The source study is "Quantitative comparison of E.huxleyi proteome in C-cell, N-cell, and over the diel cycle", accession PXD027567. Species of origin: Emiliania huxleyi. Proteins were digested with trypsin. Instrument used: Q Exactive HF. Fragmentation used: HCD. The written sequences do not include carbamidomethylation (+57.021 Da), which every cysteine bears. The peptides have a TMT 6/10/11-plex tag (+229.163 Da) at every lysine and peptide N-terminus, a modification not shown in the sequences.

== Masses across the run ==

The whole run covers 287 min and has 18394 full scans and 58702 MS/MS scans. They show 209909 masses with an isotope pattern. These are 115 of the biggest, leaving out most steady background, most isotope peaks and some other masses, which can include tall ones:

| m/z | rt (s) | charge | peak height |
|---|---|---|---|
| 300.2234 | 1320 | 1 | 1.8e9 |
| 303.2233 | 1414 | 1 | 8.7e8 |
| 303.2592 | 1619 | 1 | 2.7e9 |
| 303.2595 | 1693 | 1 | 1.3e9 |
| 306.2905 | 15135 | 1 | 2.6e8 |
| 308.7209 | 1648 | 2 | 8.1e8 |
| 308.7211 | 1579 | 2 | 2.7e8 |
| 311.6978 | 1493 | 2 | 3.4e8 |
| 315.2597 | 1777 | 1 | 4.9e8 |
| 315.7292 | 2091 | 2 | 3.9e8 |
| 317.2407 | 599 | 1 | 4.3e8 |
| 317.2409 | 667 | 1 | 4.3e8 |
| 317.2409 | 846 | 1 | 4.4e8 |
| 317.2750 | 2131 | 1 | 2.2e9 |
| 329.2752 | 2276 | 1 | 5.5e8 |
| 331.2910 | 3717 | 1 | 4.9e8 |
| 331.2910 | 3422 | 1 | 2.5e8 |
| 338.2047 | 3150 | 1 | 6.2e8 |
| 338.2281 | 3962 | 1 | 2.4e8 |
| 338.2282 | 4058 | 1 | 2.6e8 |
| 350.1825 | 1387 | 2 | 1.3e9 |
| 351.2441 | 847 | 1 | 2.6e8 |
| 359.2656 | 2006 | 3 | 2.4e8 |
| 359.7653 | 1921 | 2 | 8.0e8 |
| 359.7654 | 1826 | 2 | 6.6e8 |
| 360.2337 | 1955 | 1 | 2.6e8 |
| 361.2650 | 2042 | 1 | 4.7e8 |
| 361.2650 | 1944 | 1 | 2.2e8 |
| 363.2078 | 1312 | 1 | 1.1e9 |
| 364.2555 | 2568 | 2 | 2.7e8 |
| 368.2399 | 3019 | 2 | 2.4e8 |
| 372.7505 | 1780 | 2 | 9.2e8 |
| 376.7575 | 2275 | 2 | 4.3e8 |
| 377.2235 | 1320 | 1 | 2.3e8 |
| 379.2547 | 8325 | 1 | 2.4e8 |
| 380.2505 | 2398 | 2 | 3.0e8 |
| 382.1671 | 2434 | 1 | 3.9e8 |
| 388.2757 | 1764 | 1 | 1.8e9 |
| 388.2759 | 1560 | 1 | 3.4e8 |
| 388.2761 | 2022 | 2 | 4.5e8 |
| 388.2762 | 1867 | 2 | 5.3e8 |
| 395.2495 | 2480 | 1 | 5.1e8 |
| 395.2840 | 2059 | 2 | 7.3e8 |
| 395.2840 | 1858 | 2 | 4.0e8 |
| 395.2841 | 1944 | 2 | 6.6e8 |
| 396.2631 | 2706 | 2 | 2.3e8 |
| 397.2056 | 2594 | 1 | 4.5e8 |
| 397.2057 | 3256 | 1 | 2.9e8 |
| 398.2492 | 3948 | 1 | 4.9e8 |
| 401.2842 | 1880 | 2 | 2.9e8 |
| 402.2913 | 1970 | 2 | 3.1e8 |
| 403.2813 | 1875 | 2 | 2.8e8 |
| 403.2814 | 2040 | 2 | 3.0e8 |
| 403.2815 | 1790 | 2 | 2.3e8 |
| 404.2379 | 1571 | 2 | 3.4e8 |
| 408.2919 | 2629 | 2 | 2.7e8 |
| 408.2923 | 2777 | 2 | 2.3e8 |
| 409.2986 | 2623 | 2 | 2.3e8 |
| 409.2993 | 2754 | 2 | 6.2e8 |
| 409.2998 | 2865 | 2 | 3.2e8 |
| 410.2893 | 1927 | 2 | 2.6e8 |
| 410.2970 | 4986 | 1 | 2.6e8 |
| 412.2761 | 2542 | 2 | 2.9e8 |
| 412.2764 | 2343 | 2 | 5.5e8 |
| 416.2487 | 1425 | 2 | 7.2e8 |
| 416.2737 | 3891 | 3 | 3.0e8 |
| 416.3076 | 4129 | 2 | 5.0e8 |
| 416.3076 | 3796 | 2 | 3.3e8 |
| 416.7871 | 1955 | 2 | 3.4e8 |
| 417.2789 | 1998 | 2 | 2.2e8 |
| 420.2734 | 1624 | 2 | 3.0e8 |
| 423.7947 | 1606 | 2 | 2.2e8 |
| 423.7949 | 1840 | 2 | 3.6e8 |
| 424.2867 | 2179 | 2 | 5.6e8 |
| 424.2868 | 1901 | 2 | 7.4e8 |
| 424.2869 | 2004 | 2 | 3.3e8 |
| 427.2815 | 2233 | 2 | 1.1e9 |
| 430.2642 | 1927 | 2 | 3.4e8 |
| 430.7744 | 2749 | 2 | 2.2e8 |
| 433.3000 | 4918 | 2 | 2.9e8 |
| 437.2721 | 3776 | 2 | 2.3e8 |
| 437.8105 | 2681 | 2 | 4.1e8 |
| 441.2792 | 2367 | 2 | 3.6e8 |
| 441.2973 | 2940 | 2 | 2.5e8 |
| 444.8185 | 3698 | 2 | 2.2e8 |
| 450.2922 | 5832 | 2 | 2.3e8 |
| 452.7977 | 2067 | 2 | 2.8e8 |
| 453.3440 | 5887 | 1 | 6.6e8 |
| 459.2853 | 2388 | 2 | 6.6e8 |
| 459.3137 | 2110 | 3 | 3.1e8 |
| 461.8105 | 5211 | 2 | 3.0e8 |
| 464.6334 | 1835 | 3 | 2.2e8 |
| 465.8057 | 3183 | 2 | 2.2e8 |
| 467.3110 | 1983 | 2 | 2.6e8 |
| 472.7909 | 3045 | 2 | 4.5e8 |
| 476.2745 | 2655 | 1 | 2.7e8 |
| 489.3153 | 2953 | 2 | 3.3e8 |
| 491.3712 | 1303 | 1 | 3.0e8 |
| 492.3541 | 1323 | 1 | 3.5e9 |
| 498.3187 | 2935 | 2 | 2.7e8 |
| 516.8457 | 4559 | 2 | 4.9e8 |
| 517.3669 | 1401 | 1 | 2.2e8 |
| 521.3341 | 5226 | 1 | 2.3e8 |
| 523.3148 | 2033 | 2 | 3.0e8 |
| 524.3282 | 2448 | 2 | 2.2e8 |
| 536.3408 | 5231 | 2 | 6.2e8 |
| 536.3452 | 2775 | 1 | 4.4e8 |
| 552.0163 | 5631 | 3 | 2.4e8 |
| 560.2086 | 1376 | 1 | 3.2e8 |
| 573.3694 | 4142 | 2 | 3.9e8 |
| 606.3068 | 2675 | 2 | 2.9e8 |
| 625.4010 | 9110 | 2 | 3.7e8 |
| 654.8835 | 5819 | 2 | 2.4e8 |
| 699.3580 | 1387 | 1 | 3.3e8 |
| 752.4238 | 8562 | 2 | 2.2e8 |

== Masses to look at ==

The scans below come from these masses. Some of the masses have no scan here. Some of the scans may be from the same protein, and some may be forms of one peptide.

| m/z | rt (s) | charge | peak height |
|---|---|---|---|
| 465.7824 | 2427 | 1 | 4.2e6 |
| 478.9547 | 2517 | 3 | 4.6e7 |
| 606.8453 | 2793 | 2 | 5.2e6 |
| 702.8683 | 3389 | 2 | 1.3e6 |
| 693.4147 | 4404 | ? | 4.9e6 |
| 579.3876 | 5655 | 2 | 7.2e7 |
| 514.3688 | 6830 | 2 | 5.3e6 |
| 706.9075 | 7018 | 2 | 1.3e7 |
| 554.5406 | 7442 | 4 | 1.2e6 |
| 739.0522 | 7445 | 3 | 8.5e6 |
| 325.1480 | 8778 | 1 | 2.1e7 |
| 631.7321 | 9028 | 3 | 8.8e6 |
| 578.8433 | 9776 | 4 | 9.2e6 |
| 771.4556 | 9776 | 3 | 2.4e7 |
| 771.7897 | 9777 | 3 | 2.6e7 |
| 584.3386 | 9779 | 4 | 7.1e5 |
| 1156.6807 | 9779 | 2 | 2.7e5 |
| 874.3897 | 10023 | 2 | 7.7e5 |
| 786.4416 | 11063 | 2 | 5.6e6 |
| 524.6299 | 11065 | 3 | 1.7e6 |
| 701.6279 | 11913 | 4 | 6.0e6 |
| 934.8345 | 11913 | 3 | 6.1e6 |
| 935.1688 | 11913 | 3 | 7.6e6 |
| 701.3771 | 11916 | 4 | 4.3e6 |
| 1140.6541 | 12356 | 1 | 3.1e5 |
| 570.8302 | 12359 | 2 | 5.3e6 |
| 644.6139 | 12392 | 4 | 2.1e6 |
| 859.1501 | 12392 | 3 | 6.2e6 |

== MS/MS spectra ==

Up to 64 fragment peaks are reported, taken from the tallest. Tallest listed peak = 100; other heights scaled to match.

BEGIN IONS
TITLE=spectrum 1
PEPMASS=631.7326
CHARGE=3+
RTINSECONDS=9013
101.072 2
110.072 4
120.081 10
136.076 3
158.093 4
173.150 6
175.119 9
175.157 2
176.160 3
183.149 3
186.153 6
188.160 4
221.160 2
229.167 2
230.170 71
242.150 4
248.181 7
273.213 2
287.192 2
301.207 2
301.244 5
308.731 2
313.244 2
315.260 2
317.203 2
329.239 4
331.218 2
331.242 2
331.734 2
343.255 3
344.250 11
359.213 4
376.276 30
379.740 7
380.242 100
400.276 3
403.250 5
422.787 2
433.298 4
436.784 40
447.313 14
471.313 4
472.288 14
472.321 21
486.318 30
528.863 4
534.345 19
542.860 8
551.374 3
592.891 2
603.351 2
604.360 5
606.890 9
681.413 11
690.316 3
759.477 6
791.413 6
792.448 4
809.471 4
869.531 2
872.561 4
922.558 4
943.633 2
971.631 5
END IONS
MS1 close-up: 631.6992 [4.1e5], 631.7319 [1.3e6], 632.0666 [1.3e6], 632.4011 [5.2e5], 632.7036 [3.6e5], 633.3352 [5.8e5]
Proposed sequence: GKDLVIQFSAK [confident]
Interpreted peaks: 376.276 (y1); 447.313 (y2); 534.345 (y3); 681.413 (y4); 809.471 (y5); 922.558 (y6); 287.192 (b1); 759.477 (b3); 380.242 (b3^2); 872.561 (b4); 436.784 (b4^2); 971.631 (b5); 486.318 (b5^2); 542.860 (b6^2); 606.890 (b7^2); 792.448 (y5-NH3); 943.633 (a5); 242.150 (int(IQ)); 101.072 (Imm-Q); 120.081 (Imm-F); 230.170 (intact tag)

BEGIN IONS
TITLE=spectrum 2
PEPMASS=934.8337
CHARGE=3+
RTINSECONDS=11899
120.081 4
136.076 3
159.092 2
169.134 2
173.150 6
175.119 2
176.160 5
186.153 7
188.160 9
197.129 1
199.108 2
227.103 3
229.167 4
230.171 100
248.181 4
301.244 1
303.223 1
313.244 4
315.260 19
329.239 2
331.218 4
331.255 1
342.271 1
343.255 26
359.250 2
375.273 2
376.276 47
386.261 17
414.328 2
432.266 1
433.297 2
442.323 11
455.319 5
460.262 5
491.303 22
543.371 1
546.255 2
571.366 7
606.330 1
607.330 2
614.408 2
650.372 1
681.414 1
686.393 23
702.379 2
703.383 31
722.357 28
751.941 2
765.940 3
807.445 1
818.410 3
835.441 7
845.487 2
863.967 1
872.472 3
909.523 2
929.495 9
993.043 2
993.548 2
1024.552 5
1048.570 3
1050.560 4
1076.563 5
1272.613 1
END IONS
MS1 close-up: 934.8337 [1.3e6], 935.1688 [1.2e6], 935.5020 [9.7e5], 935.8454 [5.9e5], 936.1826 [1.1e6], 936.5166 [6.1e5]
Proposed sequence: IVEDWGFPKPEIDDPDDK [confident]
Interpreted peaks: 376.276 (y1); 491.303 (y2); 606.330 (y3); 703.383 (y4); 818.410 (y5); 1272.613 (y9); 863.967 (y11^2); 343.255 (b1); 442.323 (b2); 571.366 (b3); 686.393 (b4); 872.472 (b5); 929.495 (b6); 1076.563 (b7); 765.940 (b9^2); 993.043 (b13^2); 1050.560 (b14^2); 359.250 (y1-NH3); 315.260 (a1); 414.328 (a2); 543.371 (a3); 1048.570 (a7); 199.108 (int(PE-CO)); 227.103 (int(PE)); 455.319 (int(PK)); 681.414 (int(PKPE)); 909.523 (int(PKPEID)); 120.081 (Imm-F); 159.092 (Imm-W); 230.171 (intact tag); 993.548 (b13^2+i)

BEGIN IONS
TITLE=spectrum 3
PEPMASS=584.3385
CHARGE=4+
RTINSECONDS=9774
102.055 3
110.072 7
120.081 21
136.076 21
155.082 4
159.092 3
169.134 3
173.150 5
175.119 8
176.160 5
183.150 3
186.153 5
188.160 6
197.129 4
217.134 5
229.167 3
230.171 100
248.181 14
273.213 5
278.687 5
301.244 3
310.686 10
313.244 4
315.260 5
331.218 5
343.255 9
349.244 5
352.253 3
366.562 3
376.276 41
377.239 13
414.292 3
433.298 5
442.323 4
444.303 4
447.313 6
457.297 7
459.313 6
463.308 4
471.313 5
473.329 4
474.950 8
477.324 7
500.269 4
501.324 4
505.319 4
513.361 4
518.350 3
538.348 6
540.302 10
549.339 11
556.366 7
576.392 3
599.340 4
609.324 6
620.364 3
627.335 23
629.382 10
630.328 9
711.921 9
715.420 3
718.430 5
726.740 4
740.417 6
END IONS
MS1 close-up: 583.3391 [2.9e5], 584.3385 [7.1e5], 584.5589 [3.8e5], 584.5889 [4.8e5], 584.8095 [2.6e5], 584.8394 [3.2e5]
Proposed sequence: FYSITAPLDKPASSK with a sodium ion in place of a proton (+21.982 Da) (unlocalised) [fairly confident]
Interpreted peaks: 376.276 (y1); 463.308 (y2); 718.430 (y5); 538.348 (y6^2); 711.921 (y9^2); 474.950 (y9^3); 377.239 (b1); 540.302 (b2); 627.335 (b3); 740.417 (b4); 609.324 (b3-H2O); 349.244 (a1); 599.340 (a3); 120.081 (Imm-F); 136.076 (Imm-Y); 230.171 (intact tag)

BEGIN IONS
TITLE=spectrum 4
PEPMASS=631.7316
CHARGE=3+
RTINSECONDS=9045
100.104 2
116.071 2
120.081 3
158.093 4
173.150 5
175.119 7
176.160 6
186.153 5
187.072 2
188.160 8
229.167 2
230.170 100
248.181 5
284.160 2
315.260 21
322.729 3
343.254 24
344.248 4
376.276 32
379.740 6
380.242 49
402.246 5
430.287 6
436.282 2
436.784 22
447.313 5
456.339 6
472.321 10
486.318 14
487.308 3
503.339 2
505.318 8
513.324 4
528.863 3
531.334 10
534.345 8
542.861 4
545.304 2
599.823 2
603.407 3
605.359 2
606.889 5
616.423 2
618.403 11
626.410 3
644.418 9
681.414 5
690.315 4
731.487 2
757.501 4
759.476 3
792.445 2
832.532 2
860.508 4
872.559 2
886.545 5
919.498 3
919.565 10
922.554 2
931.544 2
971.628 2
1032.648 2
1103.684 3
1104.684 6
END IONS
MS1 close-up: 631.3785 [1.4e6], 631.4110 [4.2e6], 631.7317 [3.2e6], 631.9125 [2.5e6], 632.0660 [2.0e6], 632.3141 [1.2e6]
Same precursor as scan 1. Recurring here: that scan's b5^2, b6^2, b7^2, y1, y2, y3, y4 and y6.
Proposed sequence: GKDLVIQFSAK [confident]
Interpreted peaks: 376.276 (y1); 447.313 (y2); 534.345 (y3); 681.414 (y4); 922.554 (y6); 322.729 (b2^2); 759.476 (b3); 380.242 (b3^2); 872.559 (b4); 436.784 (b4^2); 971.628 (b5); 486.318 (b5^2); 542.861 (b6^2); 606.889 (b7^2); 430.287 (y2-NH3); 792.445 (y5-NH3); 731.487 (a3); 120.081 (Imm-F); 230.170 (intact tag)

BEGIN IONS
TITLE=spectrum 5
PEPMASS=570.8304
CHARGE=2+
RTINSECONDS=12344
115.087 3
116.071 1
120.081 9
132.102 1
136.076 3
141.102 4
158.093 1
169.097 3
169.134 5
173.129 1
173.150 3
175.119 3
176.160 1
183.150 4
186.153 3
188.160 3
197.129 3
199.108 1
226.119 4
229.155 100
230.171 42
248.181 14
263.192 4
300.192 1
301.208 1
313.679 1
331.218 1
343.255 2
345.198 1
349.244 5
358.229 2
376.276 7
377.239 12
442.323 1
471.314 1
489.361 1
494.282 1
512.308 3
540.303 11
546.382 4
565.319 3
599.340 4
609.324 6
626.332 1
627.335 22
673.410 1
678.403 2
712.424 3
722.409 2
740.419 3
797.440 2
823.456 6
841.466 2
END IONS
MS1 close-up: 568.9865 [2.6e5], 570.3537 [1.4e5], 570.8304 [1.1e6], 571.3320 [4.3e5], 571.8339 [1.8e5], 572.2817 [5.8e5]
Relative to scan 3, the neutral mass is about 1193.68 Da lighter. Shared peaks include that scan's b1, b2, b3 and b4.
Proposed sequence: FYSITAPL [confident]
Interpreted peaks: 132.102 (y1); 229.155 (y2); 300.192 (y3); 377.239 (b1); 540.303 (b2); 627.335 (b3); 740.419 (b4); 841.466 (b5); 609.324 (b3-H2O); 722.409 (b4-H2O); 823.456 (b5-H2O); 349.244 (a1); 512.308 (a2); 599.340 (a3); 712.424 (a4); 141.102 (int(AP-CO)); 169.097 (int(AP)); 120.081 (Imm-F); 136.076 (Imm-Y); 230.171 (intact tag)

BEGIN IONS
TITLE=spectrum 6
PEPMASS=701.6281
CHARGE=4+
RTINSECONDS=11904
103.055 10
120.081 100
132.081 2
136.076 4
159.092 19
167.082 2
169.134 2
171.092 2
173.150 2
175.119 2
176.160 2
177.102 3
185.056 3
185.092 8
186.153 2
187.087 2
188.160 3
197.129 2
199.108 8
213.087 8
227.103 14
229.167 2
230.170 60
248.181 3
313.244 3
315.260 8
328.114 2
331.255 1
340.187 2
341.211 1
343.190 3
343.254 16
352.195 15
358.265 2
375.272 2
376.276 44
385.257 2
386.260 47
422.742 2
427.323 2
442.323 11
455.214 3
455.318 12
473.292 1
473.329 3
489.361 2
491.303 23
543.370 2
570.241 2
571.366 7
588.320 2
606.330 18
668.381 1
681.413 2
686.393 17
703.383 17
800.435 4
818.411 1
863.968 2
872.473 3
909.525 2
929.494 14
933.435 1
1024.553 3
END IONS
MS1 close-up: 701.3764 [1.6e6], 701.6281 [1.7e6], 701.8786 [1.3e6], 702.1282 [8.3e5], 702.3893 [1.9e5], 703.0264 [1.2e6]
Proposed sequence: IVEDWGFPKPEIDDPDDK selected as M+1 [confident]
Interpreted peaks: 376.276 (y1); 491.303 (y2); 606.330 (y3); 703.383 (y4); 352.195 (y4^2); 818.411 (y5); 933.435 (y6); 863.968 (y11^2); 343.254 (b1); 442.323 (b2); 571.366 (b3); 686.393 (b4); 872.473 (b5); 929.494 (b6); 358.265 (y1-H2O); 473.292 (y2-H2O); 588.320 (y3-H2O); 343.190 (y4-H2O^2); 668.381 (b4-H2O); 315.260 (a1); 543.370 (a3); 185.092 (int(DP-CO)); 199.108 (int(PE-CO)); 213.087 (int(DP)); 227.103 (int(PE)); 328.114 (int(DDP)); 340.187 (int(PEI)); 427.323 (int(PK-CO)); 455.214 (int(PEID)); 455.318 (int(PK)); 570.241 (int(PEIDD)); 681.413 (int(PKPE)); 909.525 (int(PKPEID)); 120.081 (Imm-F); 159.092 (Imm-W); 230.170 (intact tag)

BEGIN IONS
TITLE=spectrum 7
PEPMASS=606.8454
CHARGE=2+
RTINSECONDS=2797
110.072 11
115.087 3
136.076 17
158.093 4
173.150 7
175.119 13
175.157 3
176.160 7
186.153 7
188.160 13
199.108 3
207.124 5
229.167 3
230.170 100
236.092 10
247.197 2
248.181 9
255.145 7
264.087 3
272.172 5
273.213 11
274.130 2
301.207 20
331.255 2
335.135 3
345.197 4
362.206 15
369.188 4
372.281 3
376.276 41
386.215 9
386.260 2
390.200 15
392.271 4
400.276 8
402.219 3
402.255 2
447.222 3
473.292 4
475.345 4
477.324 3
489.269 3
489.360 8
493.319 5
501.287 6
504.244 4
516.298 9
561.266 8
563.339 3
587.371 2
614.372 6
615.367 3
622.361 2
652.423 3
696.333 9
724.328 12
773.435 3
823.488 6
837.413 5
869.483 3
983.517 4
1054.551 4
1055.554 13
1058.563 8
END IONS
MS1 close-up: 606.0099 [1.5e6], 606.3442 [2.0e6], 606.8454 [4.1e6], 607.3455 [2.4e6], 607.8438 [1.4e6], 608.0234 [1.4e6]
Proposed sequence: CGGGYIK [confident]
Interpreted peaks: 376.276 (y1); 489.360 (y2); 652.423 (y3); 823.488 (y6); 390.200 (b1); 447.222 (b2); 504.244 (b3); 561.266 (b4); 724.328 (b5); 837.413 (b6); 362.206 (a1); 696.333 (a5); 335.135 (int(GGGY)); 136.076 (Imm-Y); 230.170 (intact tag)

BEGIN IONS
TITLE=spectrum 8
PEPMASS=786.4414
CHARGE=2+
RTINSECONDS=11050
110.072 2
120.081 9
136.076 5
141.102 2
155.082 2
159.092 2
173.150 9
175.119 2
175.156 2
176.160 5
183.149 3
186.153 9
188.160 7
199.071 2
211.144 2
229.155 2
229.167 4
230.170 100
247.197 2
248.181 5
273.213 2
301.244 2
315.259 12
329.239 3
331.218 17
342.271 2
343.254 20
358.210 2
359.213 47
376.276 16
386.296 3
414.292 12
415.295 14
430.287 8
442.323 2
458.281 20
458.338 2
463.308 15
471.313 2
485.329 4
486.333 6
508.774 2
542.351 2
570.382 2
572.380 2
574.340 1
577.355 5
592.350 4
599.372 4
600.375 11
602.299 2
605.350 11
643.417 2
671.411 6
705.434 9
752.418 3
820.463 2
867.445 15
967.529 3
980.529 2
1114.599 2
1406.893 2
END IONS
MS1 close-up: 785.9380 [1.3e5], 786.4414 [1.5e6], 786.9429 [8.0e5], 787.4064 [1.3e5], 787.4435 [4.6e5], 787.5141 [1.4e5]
Proposed sequence: EVFFDLESK [confident]
Interpreted peaks: 376.276 (y1); 463.308 (y2); 592.350 (y3); 705.434 (y4); 820.463 (y5); 967.529 (y6); 1114.599 (y7); 359.213 (b1); 458.281 (b2); 605.350 (b3); 752.418 (b4); 867.445 (b5); 980.529 (b6); 574.340 (y3-H2O); 331.218 (a1); 430.287 (a2); 577.355 (a3); 120.081 (Imm-F); 230.170 (intact tag)

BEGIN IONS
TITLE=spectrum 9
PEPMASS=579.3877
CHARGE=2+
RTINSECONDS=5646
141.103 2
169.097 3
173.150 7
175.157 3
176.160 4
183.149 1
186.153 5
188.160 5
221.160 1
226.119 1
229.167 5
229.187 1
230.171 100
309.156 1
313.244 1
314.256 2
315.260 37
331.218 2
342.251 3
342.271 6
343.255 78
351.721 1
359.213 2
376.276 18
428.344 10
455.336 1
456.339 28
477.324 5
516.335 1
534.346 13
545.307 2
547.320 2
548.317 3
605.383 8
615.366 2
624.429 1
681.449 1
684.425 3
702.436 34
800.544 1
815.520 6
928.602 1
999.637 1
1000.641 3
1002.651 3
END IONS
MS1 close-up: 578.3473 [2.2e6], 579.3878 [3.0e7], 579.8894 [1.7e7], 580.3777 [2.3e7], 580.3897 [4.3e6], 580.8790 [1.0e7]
Proposed sequence: LLPAGTK [confident]
Interpreted peaks: 376.276 (y1); 477.324 (y2); 534.346 (y3); 605.383 (y4); 702.436 (y5); 351.721 (y5^2); 815.520 (y6); 343.255 (b1); 456.339 (b2); 624.429 (b4); 681.449 (b5); 516.335 (y3-H2O); 684.425 (y5-H2O); 315.260 (a1); 428.344 (a2); 141.103 (int(PA-CO)); 169.097 (int(PA)); 226.119 (int(PAG)); 230.171 (intact tag)

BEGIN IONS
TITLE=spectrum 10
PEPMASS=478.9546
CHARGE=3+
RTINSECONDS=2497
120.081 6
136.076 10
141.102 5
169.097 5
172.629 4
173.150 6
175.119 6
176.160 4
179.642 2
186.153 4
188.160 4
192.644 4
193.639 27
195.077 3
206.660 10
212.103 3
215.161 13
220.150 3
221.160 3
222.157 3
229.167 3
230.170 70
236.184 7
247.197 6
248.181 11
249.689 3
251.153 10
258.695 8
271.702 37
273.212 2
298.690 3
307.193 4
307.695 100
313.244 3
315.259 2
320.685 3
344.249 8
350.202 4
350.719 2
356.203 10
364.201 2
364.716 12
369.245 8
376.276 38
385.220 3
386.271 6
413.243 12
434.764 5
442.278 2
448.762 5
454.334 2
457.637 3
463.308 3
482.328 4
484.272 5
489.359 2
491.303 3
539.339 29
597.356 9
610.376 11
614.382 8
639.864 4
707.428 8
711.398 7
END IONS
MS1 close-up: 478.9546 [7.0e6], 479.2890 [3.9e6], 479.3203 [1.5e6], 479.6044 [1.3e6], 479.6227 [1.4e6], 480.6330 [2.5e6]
Proposed sequence: RIDNPAYK [confident]
Interpreted peaks: 376.276 (y1); 539.339 (y2); 610.376 (y3); 707.428 (y4); 386.271 (b1); 193.639 (b1^2); 614.382 (b3); 307.695 (b3^2); 364.716 (b4^2); 413.243 (b5^2); 448.762 (b6^2); 482.328 (b2-NH3); 597.356 (b3-NH3); 298.690 (b3-H2O^2); 711.398 (b4-NH3); 356.203 (b4-NH3^2); 141.102 (int(PA-CO)); 169.097 (int(PA)); 212.103 (int(NP)); 136.076 (Imm-Y); 230.170 (intact tag)

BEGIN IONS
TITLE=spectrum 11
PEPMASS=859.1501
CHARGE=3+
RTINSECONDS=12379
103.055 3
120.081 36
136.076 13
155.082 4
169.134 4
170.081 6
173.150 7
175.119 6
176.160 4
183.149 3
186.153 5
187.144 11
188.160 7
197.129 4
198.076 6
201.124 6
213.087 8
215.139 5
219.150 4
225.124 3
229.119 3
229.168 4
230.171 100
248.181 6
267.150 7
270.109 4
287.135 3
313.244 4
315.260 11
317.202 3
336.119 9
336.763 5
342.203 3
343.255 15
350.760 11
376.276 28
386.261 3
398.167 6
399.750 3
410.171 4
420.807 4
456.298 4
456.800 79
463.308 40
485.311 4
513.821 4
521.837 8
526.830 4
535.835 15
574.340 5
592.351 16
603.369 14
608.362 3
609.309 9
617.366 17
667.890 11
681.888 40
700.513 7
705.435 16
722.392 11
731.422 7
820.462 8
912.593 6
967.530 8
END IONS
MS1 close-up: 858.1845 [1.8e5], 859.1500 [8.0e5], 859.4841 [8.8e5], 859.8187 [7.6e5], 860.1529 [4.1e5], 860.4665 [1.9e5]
Relative to scan 8, this peptide measures about 1003.56 Da heavier. Recurring here: scan 8's y1, y2, y3, y4, y5 and y6.
Proposed sequence: IKPDGTYEVFFDLESK [confident]
Interpreted peaks: 376.276 (y1); 463.308 (y2); 592.351 (y3); 705.435 (y4); 820.462 (y5); 967.530 (y6); 343.255 (b1); 700.513 (b2); 350.760 (b2^2); 912.593 (b4); 456.800 (b4^2); 485.311 (b5^2); 535.835 (b6^2); 617.366 (b7^2); 681.888 (b8^2); 731.422 (b9^2); 574.340 (y3-H2O); 526.830 (b6-H2O^2); 608.362 (b7-H2O^2); 315.260 (a1); 201.124 (int(EV-CO)); 213.087 (int(PD)); 229.119 (int(EV)); 270.109 (int(PDG)); 410.171 (int(FFD)); 120.081 (Imm-F); 136.076 (Imm-Y); 230.171 (intact tag)

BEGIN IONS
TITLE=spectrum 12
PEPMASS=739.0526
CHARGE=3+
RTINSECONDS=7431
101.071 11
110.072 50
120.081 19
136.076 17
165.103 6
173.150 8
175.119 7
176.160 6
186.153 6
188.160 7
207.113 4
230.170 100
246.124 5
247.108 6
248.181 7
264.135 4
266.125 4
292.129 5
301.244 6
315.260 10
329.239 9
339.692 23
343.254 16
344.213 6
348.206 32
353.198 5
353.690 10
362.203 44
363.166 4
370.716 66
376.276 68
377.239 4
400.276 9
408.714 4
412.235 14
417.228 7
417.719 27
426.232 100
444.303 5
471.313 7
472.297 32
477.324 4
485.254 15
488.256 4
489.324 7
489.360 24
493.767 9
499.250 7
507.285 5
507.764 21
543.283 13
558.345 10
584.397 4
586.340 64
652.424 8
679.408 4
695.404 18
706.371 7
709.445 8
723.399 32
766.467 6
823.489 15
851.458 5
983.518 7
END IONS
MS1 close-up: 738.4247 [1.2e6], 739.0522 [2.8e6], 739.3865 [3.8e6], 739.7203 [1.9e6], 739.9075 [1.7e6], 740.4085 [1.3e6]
Relative to scan 7, the neutral mass is about 1002.46 Da heavier. Recurring here: scan 7's y1, y2, y3 and y6.
Proposed sequence: IENHQYAFCGGGYIK [confident]
Interpreted peaks: 376.276 (y1); 489.360 (y2); 652.424 (y3); 709.445 (y4); 766.467 (y5); 823.489 (y6); 983.518 (y7); 343.254 (b1); 472.297 (b2); 586.340 (b3); 723.399 (b4); 362.203 (b4^2); 851.458 (b5); 426.232 (b5^2); 507.764 (b6^2); 543.283 (b7^2); 706.371 (b4-NH3); 353.198 (b4-H2O^2); 353.690 (b4-NH3^2); 417.228 (b5-H2O^2); 417.719 (b5-NH3^2); 499.250 (b6-NH3^2); 315.260 (a1); 444.303 (a2); 558.345 (a3); 695.404 (a4); 264.135 (int(QY-CO)); 266.125 (int(HQ)); 292.129 (int(QY)); 363.166 (int(QYA)); 101.071 (Imm-Q); 110.072 (Imm-H); 120.081 (Imm-F); 136.076 (Imm-Y); 230.170 (intact tag)

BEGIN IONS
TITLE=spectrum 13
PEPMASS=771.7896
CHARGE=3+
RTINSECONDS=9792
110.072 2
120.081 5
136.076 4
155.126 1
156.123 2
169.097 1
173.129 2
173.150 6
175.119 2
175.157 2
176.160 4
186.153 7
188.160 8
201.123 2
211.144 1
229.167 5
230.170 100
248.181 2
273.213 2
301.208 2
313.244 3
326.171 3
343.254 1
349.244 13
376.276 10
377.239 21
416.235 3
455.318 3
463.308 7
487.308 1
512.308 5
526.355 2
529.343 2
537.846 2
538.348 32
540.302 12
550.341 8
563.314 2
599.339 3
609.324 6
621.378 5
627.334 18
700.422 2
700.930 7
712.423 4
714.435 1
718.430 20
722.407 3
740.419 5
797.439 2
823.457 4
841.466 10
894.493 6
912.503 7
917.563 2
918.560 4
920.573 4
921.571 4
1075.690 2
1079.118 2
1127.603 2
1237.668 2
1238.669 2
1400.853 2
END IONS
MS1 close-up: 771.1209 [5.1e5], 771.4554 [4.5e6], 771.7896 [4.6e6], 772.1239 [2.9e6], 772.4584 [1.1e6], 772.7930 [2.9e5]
Proposed sequence: FYSITAPLDKPASSK selected as M+1 [confident]
Interpreted peaks: 376.276 (y1); 463.308 (y2); 550.341 (y3); 621.378 (y4); 718.430 (y5); 1075.690 (y6); 538.348 (y6^2); 1400.853 (y9); 700.930 (y9^2); 377.239 (b1); 540.302 (b2); 627.334 (b3); 740.419 (b4); 841.466 (b5); 912.503 (b6); 1237.668 (b9); 700.422 (y5-H2O); 529.343 (y6-H2O^2); 609.324 (b3-H2O); 722.407 (b4-H2O); 823.457 (b5-H2O); 894.493 (b6-H2O); 349.244 (a1); 512.308 (a2); 599.339 (a3); 712.423 (a4); 169.097 (int(AP)); 173.129 (int(SI-CO)); 201.123 (int(SI)); 211.144 (int(PL)); 326.171 (int(PLD)); 455.318 (int(KP)); 526.355 (int(KPA)); 120.081 (Imm-F); 136.076 (Imm-Y); 230.170 (intact tag); 1238.669 (b9+i)

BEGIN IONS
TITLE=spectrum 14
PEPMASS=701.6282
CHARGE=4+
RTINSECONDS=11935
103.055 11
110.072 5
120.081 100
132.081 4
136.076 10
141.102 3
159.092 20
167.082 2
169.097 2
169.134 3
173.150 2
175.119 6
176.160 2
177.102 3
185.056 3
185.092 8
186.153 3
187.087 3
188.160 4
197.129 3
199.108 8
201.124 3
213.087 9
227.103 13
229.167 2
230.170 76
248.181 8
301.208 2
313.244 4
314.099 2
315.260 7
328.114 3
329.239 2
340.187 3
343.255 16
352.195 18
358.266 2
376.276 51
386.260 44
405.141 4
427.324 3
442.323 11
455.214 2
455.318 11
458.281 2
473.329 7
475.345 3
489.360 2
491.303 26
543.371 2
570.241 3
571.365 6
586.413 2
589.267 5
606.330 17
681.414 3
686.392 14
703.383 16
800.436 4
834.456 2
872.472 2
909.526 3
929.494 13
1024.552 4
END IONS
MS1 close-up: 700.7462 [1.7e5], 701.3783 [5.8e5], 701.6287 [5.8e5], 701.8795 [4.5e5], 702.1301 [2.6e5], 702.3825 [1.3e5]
Proposed sequence: IVEDWGFPKPEIDDPDDK selected as M+1 [confident]
Interpreted peaks: 376.276 (y1); 491.303 (y2); 606.330 (y3); 703.383 (y4); 352.195 (y4^2); 343.255 (b1); 442.323 (b2); 571.365 (b3); 686.392 (b4); 872.472 (b5); 929.494 (b6); 358.266 (y1-H2O); 315.260 (a1); 543.371 (a3); 185.092 (int(DP-CO)); 199.108 (int(PE-CO)); 213.087 (int(DP)); 227.103 (int(PE)); 328.114 (int(DDP)); 340.187 (int(PEI)); 427.324 (int(PK-CO)); 455.214 (int(PEID)); 455.318 (int(PK)); 570.241 (int(PEIDD)); 681.414 (int(PKPE)); 909.526 (int(PKPEID)); 120.081 (Imm-F); 159.092 (Imm-W); 230.170 (intact tag)

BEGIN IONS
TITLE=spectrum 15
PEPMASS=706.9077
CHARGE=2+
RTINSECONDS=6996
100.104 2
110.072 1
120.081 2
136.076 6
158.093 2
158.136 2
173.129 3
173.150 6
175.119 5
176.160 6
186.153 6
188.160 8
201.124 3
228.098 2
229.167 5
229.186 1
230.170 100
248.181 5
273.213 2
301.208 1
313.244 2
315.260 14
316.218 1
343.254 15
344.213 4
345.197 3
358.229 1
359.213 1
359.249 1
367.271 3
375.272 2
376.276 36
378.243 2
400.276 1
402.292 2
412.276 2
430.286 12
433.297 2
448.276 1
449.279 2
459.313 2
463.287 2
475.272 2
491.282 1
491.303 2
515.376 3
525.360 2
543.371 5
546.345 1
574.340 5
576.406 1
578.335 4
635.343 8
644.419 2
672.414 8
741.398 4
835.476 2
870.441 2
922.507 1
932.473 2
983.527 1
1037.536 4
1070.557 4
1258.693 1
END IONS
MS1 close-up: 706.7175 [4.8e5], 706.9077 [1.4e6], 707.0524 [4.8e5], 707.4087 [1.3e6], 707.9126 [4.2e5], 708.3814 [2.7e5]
Proposed sequence: ISLEYSDK [confident]
Interpreted peaks: 376.276 (y1); 491.303 (y2); 578.335 (y3); 741.398 (y4); 870.441 (y5); 983.527 (y6); 1070.557 (y7); 343.254 (b1); 430.286 (b2); 543.371 (b3); 672.414 (b4); 835.476 (b5); 922.507 (b6); 1037.536 (b7); 359.249 (y1-NH3); 412.276 (b2-H2O); 525.360 (b3-H2O); 315.260 (a1); 402.292 (a2); 515.376 (a3); 644.419 (a4); 136.076 (Imm-Y); 230.170 (intact tag)

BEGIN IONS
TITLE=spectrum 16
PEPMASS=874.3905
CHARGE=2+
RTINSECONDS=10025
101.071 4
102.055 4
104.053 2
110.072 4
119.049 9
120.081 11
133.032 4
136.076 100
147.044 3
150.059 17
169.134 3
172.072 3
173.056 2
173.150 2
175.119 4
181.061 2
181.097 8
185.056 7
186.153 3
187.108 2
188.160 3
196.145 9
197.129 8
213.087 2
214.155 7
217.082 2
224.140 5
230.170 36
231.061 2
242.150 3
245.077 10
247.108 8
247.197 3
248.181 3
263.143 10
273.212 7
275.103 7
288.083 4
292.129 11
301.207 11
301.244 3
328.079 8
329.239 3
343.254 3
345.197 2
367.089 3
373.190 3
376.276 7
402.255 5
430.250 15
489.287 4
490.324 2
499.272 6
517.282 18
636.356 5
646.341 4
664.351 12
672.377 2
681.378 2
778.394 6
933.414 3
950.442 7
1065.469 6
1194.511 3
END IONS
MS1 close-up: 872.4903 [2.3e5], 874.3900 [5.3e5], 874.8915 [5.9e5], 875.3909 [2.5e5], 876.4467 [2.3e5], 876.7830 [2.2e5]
Proposed sequence: AESFNGDDEYQIM [confident]
Interpreted peaks: 150.059 (y1); 263.143 (y2); 301.207 (b1); 430.250 (b2); 517.282 (b3); 664.351 (b4); 778.394 (b5); 950.442 (b7); 1065.469 (b8); 1194.511 (b9); 373.190 (y3-H2O); 499.272 (b3-H2O); 646.341 (b4-H2O); 933.414 (b7-NH3); 273.212 (a1); 402.255 (a2); 489.287 (a3); 636.356 (a4); 172.072 (int(NG)); 173.056 (int(GD)); 214.155 (int(QI-CO)); 217.082 (int(ES)); 231.061 (int(DD)); 242.150 (int(QI)); 245.077 (int(DE)); 288.083 (int(GDD)); 292.129 (int(YQ)); 101.071 (Imm-Q); 102.055 (Imm-E); 104.053 (Imm-M); 120.081 (Imm-F); 136.076 (Imm-Y); 230.170 (intact tag)

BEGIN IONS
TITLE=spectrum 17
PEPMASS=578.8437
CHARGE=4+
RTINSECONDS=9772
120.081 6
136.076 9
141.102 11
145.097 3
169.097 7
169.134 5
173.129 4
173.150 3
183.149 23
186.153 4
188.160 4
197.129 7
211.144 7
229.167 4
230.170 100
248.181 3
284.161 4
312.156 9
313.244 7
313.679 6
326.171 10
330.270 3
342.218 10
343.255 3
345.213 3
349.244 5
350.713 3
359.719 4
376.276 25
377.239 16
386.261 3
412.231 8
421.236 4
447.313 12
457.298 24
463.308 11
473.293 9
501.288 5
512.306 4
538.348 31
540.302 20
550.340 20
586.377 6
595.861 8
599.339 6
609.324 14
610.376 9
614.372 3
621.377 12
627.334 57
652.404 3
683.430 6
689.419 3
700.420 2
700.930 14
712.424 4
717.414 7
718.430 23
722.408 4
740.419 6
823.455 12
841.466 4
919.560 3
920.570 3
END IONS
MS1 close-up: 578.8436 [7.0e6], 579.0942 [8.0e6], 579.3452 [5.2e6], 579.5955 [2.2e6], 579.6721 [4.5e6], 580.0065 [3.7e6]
Relative to scan 3, the neutral mass is about 21.98 Da lighter. Shared peaks include that scan's b1, b2, b3, b4, y1, y2, y5 and y6^2. Shifted by that mass, divided by the ion's charge: that scan's y9^2 to 700.930.
Proposed sequence: FYSITAPLDKPASSK [confident]
Interpreted peaks: 376.276 (y1); 463.308 (y2); 550.340 (y3); 621.377 (y4); 718.430 (y5); 359.719 (y5^2); 538.348 (y6^2); 595.861 (y7^2); 652.404 (y8^2); 700.930 (y9^2); 377.239 (b1); 540.302 (b2); 627.334 (b3); 740.419 (b4); 841.466 (b5); 700.420 (y5-H2O); 350.713 (y5-H2O^2); 609.324 (b3-H2O); 722.408 (b4-H2O); 823.455 (b5-H2O); 349.244 (a1); 512.306 (a2); 599.339 (a3); 712.424 (a4); 141.102 (int(AP-CO)); 169.097 (int(AP)); 183.149 (int(PL-CO)); 211.144 (int(PL)); 326.171 (int(PLD)); 473.293 (int(DK)); 586.377 (int(LDK)); 683.430 (int(PLDK)); 120.081 (Imm-F); 136.076 (Imm-Y); 230.170 (intact tag)

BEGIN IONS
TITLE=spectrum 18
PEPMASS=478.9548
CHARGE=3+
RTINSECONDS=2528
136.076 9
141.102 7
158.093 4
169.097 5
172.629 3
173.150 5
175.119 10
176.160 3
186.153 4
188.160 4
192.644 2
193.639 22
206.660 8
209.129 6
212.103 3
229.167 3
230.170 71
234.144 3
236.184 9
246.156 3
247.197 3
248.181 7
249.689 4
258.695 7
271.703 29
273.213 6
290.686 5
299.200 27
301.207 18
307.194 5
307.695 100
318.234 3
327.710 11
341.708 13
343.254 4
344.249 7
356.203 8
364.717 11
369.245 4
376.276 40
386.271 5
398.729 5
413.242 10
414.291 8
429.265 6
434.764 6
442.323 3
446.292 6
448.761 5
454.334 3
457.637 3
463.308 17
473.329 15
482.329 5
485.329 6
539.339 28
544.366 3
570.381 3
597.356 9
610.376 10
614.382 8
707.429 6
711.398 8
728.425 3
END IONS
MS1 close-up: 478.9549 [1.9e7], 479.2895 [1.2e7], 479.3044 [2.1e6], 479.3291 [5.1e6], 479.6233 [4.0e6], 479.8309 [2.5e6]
The same precursor as scan 10. The peaks in common include that scan's b3^2, b4^2, b5^2, b6^2, y1, y2, y3 and y4.
Proposed sequence: RIDNPAYK [confident]
Interpreted peaks: 376.276 (y1); 539.339 (y2); 610.376 (y3); 707.429 (y4); 386.271 (b1); 193.639 (b1^2); 614.382 (b3); 307.695 (b3^2); 728.425 (b4); 364.717 (b4^2); 413.242 (b5^2); 448.761 (b6^2); 482.329 (b2-NH3); 597.356 (b3-NH3); 711.398 (b4-NH3); 356.203 (b4-NH3^2); 141.102 (int(PA-CO)); 169.097 (int(PA)); 212.103 (int(NP)); 136.076 (Imm-Y); 230.170 (intact tag)

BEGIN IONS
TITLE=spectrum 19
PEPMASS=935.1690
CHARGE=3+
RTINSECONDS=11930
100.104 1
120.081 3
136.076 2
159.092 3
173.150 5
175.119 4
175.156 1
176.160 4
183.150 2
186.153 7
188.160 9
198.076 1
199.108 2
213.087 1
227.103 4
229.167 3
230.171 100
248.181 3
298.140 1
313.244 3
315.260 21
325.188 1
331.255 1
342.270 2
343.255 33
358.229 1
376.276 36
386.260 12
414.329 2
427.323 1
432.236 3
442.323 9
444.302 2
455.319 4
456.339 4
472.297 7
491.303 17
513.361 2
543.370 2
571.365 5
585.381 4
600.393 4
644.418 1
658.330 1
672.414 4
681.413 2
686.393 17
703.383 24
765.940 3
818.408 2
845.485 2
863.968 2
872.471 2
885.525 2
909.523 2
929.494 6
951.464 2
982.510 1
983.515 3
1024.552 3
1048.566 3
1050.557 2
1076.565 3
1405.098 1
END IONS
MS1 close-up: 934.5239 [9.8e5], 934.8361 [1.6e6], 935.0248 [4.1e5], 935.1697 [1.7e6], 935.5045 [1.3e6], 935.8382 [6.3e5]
Proposed sequence: IVEDWGFPKPEIDDPDDK selected as M+1 [confident]
Interpreted peaks: 376.276 (y1); 491.303 (y2); 703.383 (y4); 818.408 (y5); 863.968 (y11^2); 343.255 (b1); 442.323 (b2); 571.365 (b3); 686.393 (b4); 872.471 (b5); 929.494 (b6); 1076.565 (b7); 765.940 (b9^2); 1050.557 (b14^2); 315.260 (a1); 414.329 (a2); 543.370 (a3); 1048.566 (a7); 199.108 (int(PE-CO)); 213.087 (int(DP)); 227.103 (int(PE)); 427.323 (int(PK-CO)); 455.319 (int(PK)); 681.413 (int(PKPE)); 909.523 (int(PKPEID)); 120.081 (Imm-F); 159.092 (Imm-W); 230.171 (intact tag)

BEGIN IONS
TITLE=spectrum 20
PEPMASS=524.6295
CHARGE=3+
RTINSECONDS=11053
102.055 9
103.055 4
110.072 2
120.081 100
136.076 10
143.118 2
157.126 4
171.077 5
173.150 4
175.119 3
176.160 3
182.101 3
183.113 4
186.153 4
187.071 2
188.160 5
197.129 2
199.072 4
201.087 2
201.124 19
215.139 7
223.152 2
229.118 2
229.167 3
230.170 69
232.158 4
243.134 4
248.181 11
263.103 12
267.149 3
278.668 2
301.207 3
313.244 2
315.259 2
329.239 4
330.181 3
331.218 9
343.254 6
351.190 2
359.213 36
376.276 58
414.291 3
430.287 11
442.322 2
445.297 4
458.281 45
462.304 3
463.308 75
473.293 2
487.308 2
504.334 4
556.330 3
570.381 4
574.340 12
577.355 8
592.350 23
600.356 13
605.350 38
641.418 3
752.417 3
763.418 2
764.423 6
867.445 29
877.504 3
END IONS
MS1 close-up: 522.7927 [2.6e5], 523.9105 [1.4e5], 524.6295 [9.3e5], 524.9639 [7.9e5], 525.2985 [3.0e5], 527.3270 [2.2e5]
The same neutral mass as scan 8, at another charge and at about the same time. Recurring here: that scan's b1, b2, b3, b4, b5, y1, y2 and y3.
Proposed sequence: EVFFDLESK [confident]
Interpreted peaks: 376.276 (y1); 463.308 (y2); 232.158 (y2^2); 592.350 (y3); 359.213 (b1); 458.281 (b2); 605.350 (b3); 752.417 (b4); 867.445 (b5); 445.297 (y2-H2O); 223.152 (y2-H2O^2); 574.340 (y3-H2O); 331.218 (a1); 430.287 (a2); 577.355 (a3); 201.124 (int(DL-CO)); 215.139 (int(LE-CO)); 229.118 (int(DL)); 243.134 (int(LE)); 263.103 (int(FD)); 102.055 (Imm-E); 120.081 (Imm-F); 230.170 (intact tag)

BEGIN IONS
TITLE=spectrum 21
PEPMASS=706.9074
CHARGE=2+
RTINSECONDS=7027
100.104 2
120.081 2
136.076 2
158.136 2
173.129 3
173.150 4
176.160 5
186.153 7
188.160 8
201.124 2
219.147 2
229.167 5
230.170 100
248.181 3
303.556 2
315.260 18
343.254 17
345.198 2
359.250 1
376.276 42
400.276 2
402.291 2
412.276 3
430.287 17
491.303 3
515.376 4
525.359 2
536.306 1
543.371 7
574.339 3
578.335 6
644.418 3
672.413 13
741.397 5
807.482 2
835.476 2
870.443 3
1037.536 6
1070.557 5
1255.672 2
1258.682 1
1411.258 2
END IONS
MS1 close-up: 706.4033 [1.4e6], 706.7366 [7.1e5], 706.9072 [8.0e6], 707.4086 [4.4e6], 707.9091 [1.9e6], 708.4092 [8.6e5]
The same precursor as scan 15. Recurring here: scan 15's b5, b7, y1, y2, y3, y4, y5 and y7.
Proposed sequence: ISLEYSDK [confident]
Interpreted peaks: 376.276 (y1); 491.303 (y2); 578.335 (y3); 741.397 (y4); 870.443 (y5); 1070.557 (y7); 343.254 (b1); 430.287 (b2); 543.371 (b3); 672.413 (b4); 835.476 (b5); 1037.536 (b7); 359.250 (y1-NH3); 412.276 (b2-H2O); 525.359 (b3-H2O); 315.260 (a1); 402.291 (a2); 515.376 (a3); 644.418 (a4); 807.482 (a5); 173.129 (int(SL-CO)); 201.124 (int(SL)); 136.076 (Imm-Y); 230.170 (intact tag)

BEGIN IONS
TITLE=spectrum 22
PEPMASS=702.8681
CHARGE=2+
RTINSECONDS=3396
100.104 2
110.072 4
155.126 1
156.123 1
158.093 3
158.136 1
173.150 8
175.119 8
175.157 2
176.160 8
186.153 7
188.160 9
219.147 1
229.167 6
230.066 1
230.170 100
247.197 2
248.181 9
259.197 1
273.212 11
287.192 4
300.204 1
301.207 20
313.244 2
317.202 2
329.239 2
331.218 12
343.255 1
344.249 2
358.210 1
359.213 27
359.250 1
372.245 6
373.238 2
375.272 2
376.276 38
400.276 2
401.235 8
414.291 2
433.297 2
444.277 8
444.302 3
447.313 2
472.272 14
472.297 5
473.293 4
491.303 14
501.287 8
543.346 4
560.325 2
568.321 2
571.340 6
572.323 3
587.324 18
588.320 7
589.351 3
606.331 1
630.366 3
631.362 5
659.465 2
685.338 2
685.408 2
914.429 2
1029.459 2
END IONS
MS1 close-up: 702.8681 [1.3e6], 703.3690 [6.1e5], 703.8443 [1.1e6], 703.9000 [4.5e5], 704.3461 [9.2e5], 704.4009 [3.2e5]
Relative to scan 2, this peptide measures about 1397.76 Da lighter. Recurring here: that scan's y1, y2 and y3.
Proposed sequence: EIDDPDDK [confident]
Interpreted peaks: 376.276 (y1); 491.303 (y2); 606.331 (y3); 359.213 (b1); 472.297 (b2); 587.324 (b3); 914.429 (b6); 1029.459 (b7); 359.250 (y1-NH3); 473.293 (y2-H2O); 588.320 (y3-H2O); 331.218 (a1); 444.302 (a2); 230.170 (intact tag)

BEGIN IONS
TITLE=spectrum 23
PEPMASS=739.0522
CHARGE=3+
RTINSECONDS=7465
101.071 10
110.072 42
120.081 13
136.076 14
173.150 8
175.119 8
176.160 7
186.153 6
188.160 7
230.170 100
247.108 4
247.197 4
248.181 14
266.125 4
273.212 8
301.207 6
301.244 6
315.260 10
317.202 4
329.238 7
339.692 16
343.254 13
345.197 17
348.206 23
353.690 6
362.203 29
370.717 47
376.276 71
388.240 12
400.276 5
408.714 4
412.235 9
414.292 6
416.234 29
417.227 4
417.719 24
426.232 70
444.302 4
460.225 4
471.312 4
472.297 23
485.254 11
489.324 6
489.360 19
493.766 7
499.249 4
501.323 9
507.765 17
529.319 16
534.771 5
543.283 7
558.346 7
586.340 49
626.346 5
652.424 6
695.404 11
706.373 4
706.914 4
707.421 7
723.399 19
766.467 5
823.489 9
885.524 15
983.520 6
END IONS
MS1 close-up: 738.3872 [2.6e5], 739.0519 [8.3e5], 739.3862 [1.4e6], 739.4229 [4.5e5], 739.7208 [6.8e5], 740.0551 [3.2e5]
The same precursor as scan 12. Shared peaks include that scan's b6^2, b7^2, y1, y2, y3, y5, y6 and y7.
Proposed sequence: IENHQYAFCGGGYIK [confident]
Interpreted peaks: 376.276 (y1); 489.360 (y2); 652.424 (y3); 766.467 (y5); 823.489 (y6); 983.520 (y7); 343.254 (b1); 472.297 (b2); 586.340 (b3); 723.399 (b4); 362.203 (b4^2); 426.232 (b5^2); 507.765 (b6^2); 543.283 (b7^2); 706.373 (b4-NH3); 353.690 (b4-NH3^2); 417.227 (b5-H2O^2); 417.719 (b5-NH3^2); 499.249 (b6-NH3^2); 534.771 (b7-NH3^2); 315.260 (a1); 444.302 (a2); 558.346 (a3); 695.404 (a4); 266.125 (int(HQ)); 101.071 (Imm-Q); 110.072 (Imm-H); 120.081 (Imm-F); 136.076 (Imm-Y); 230.170 (intact tag)

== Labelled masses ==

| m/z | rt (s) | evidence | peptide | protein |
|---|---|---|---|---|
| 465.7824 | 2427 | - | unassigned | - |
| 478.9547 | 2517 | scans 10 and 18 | RIDNPAYK | CRT-1 |
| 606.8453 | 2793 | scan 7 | CGGGYIK | CRT-1 |
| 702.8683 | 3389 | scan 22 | EIDDPDDK | CRT-1 |
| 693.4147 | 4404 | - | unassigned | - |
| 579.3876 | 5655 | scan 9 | LLPAGTK | CRT-1 |
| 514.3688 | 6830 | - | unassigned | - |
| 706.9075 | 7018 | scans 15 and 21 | ISLEYSDK | CRT-1 |
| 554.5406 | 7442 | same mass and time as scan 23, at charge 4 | IENHQYAFCGGGYIK | CRT-1 |
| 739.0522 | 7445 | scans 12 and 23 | IENHQYAFCGGGYIK | CRT-1 |
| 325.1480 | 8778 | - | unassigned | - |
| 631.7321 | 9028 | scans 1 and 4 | GKDLVIQFSAK | CRT-1 |
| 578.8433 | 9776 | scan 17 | FYSITAPLDKPASSK | CRT-1 |
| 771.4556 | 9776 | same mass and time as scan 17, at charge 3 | FYSITAPLDKPASSK | CRT-1 |
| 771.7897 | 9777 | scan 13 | FYSITAPLDKPASSK selected as M+1 | CRT-1 |
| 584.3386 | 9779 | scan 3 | FYSITAPLDKPASSK with a sodium ion in place of a proton (+21.982 Da) (unlocalised) | CRT-1 |
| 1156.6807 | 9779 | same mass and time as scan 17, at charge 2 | FYSITAPLDKPASSK | CRT-1 |
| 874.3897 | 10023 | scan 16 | AESFNGDDEYQIM | CRT-1 |
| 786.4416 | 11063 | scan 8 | EVFFDLESK | CRT-1 |
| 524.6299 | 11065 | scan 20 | EVFFDLESK | CRT-1 |
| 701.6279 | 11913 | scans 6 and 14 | IVEDWGFPKPEIDDPDDK selected as M+1 | CRT-1 |
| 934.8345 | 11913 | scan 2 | IVEDWGFPKPEIDDPDDK | CRT-1 |
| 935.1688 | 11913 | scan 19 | IVEDWGFPKPEIDDPDDK selected as M+1 | CRT-1 |
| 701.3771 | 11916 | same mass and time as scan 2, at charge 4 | IVEDWGFPKPEIDDPDDK | CRT-1 |
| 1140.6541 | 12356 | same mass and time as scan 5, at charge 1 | FYSITAPL | CRT-1 |
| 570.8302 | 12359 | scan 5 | FYSITAPL | CRT-1 |
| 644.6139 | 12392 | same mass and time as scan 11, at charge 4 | IKPDGTYEVFFDLESK | CRT-1 |
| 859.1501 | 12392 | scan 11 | IKPDGTYEVFFDLESK | CRT-1 |

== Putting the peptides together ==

- Scans 1, 2, 3, 4, 5, 6, 7, 8, 9, 10, 11, 12, 13, 14, 15, 16, 17, 18, 19, 20, 21, 22 and 23: 13 peptides of Calreticulin (CRT-1, R1D6Y1). These scans cover residues 69-129, 159-166, 177-192, 197-214 and 280-287 of its 397 residues.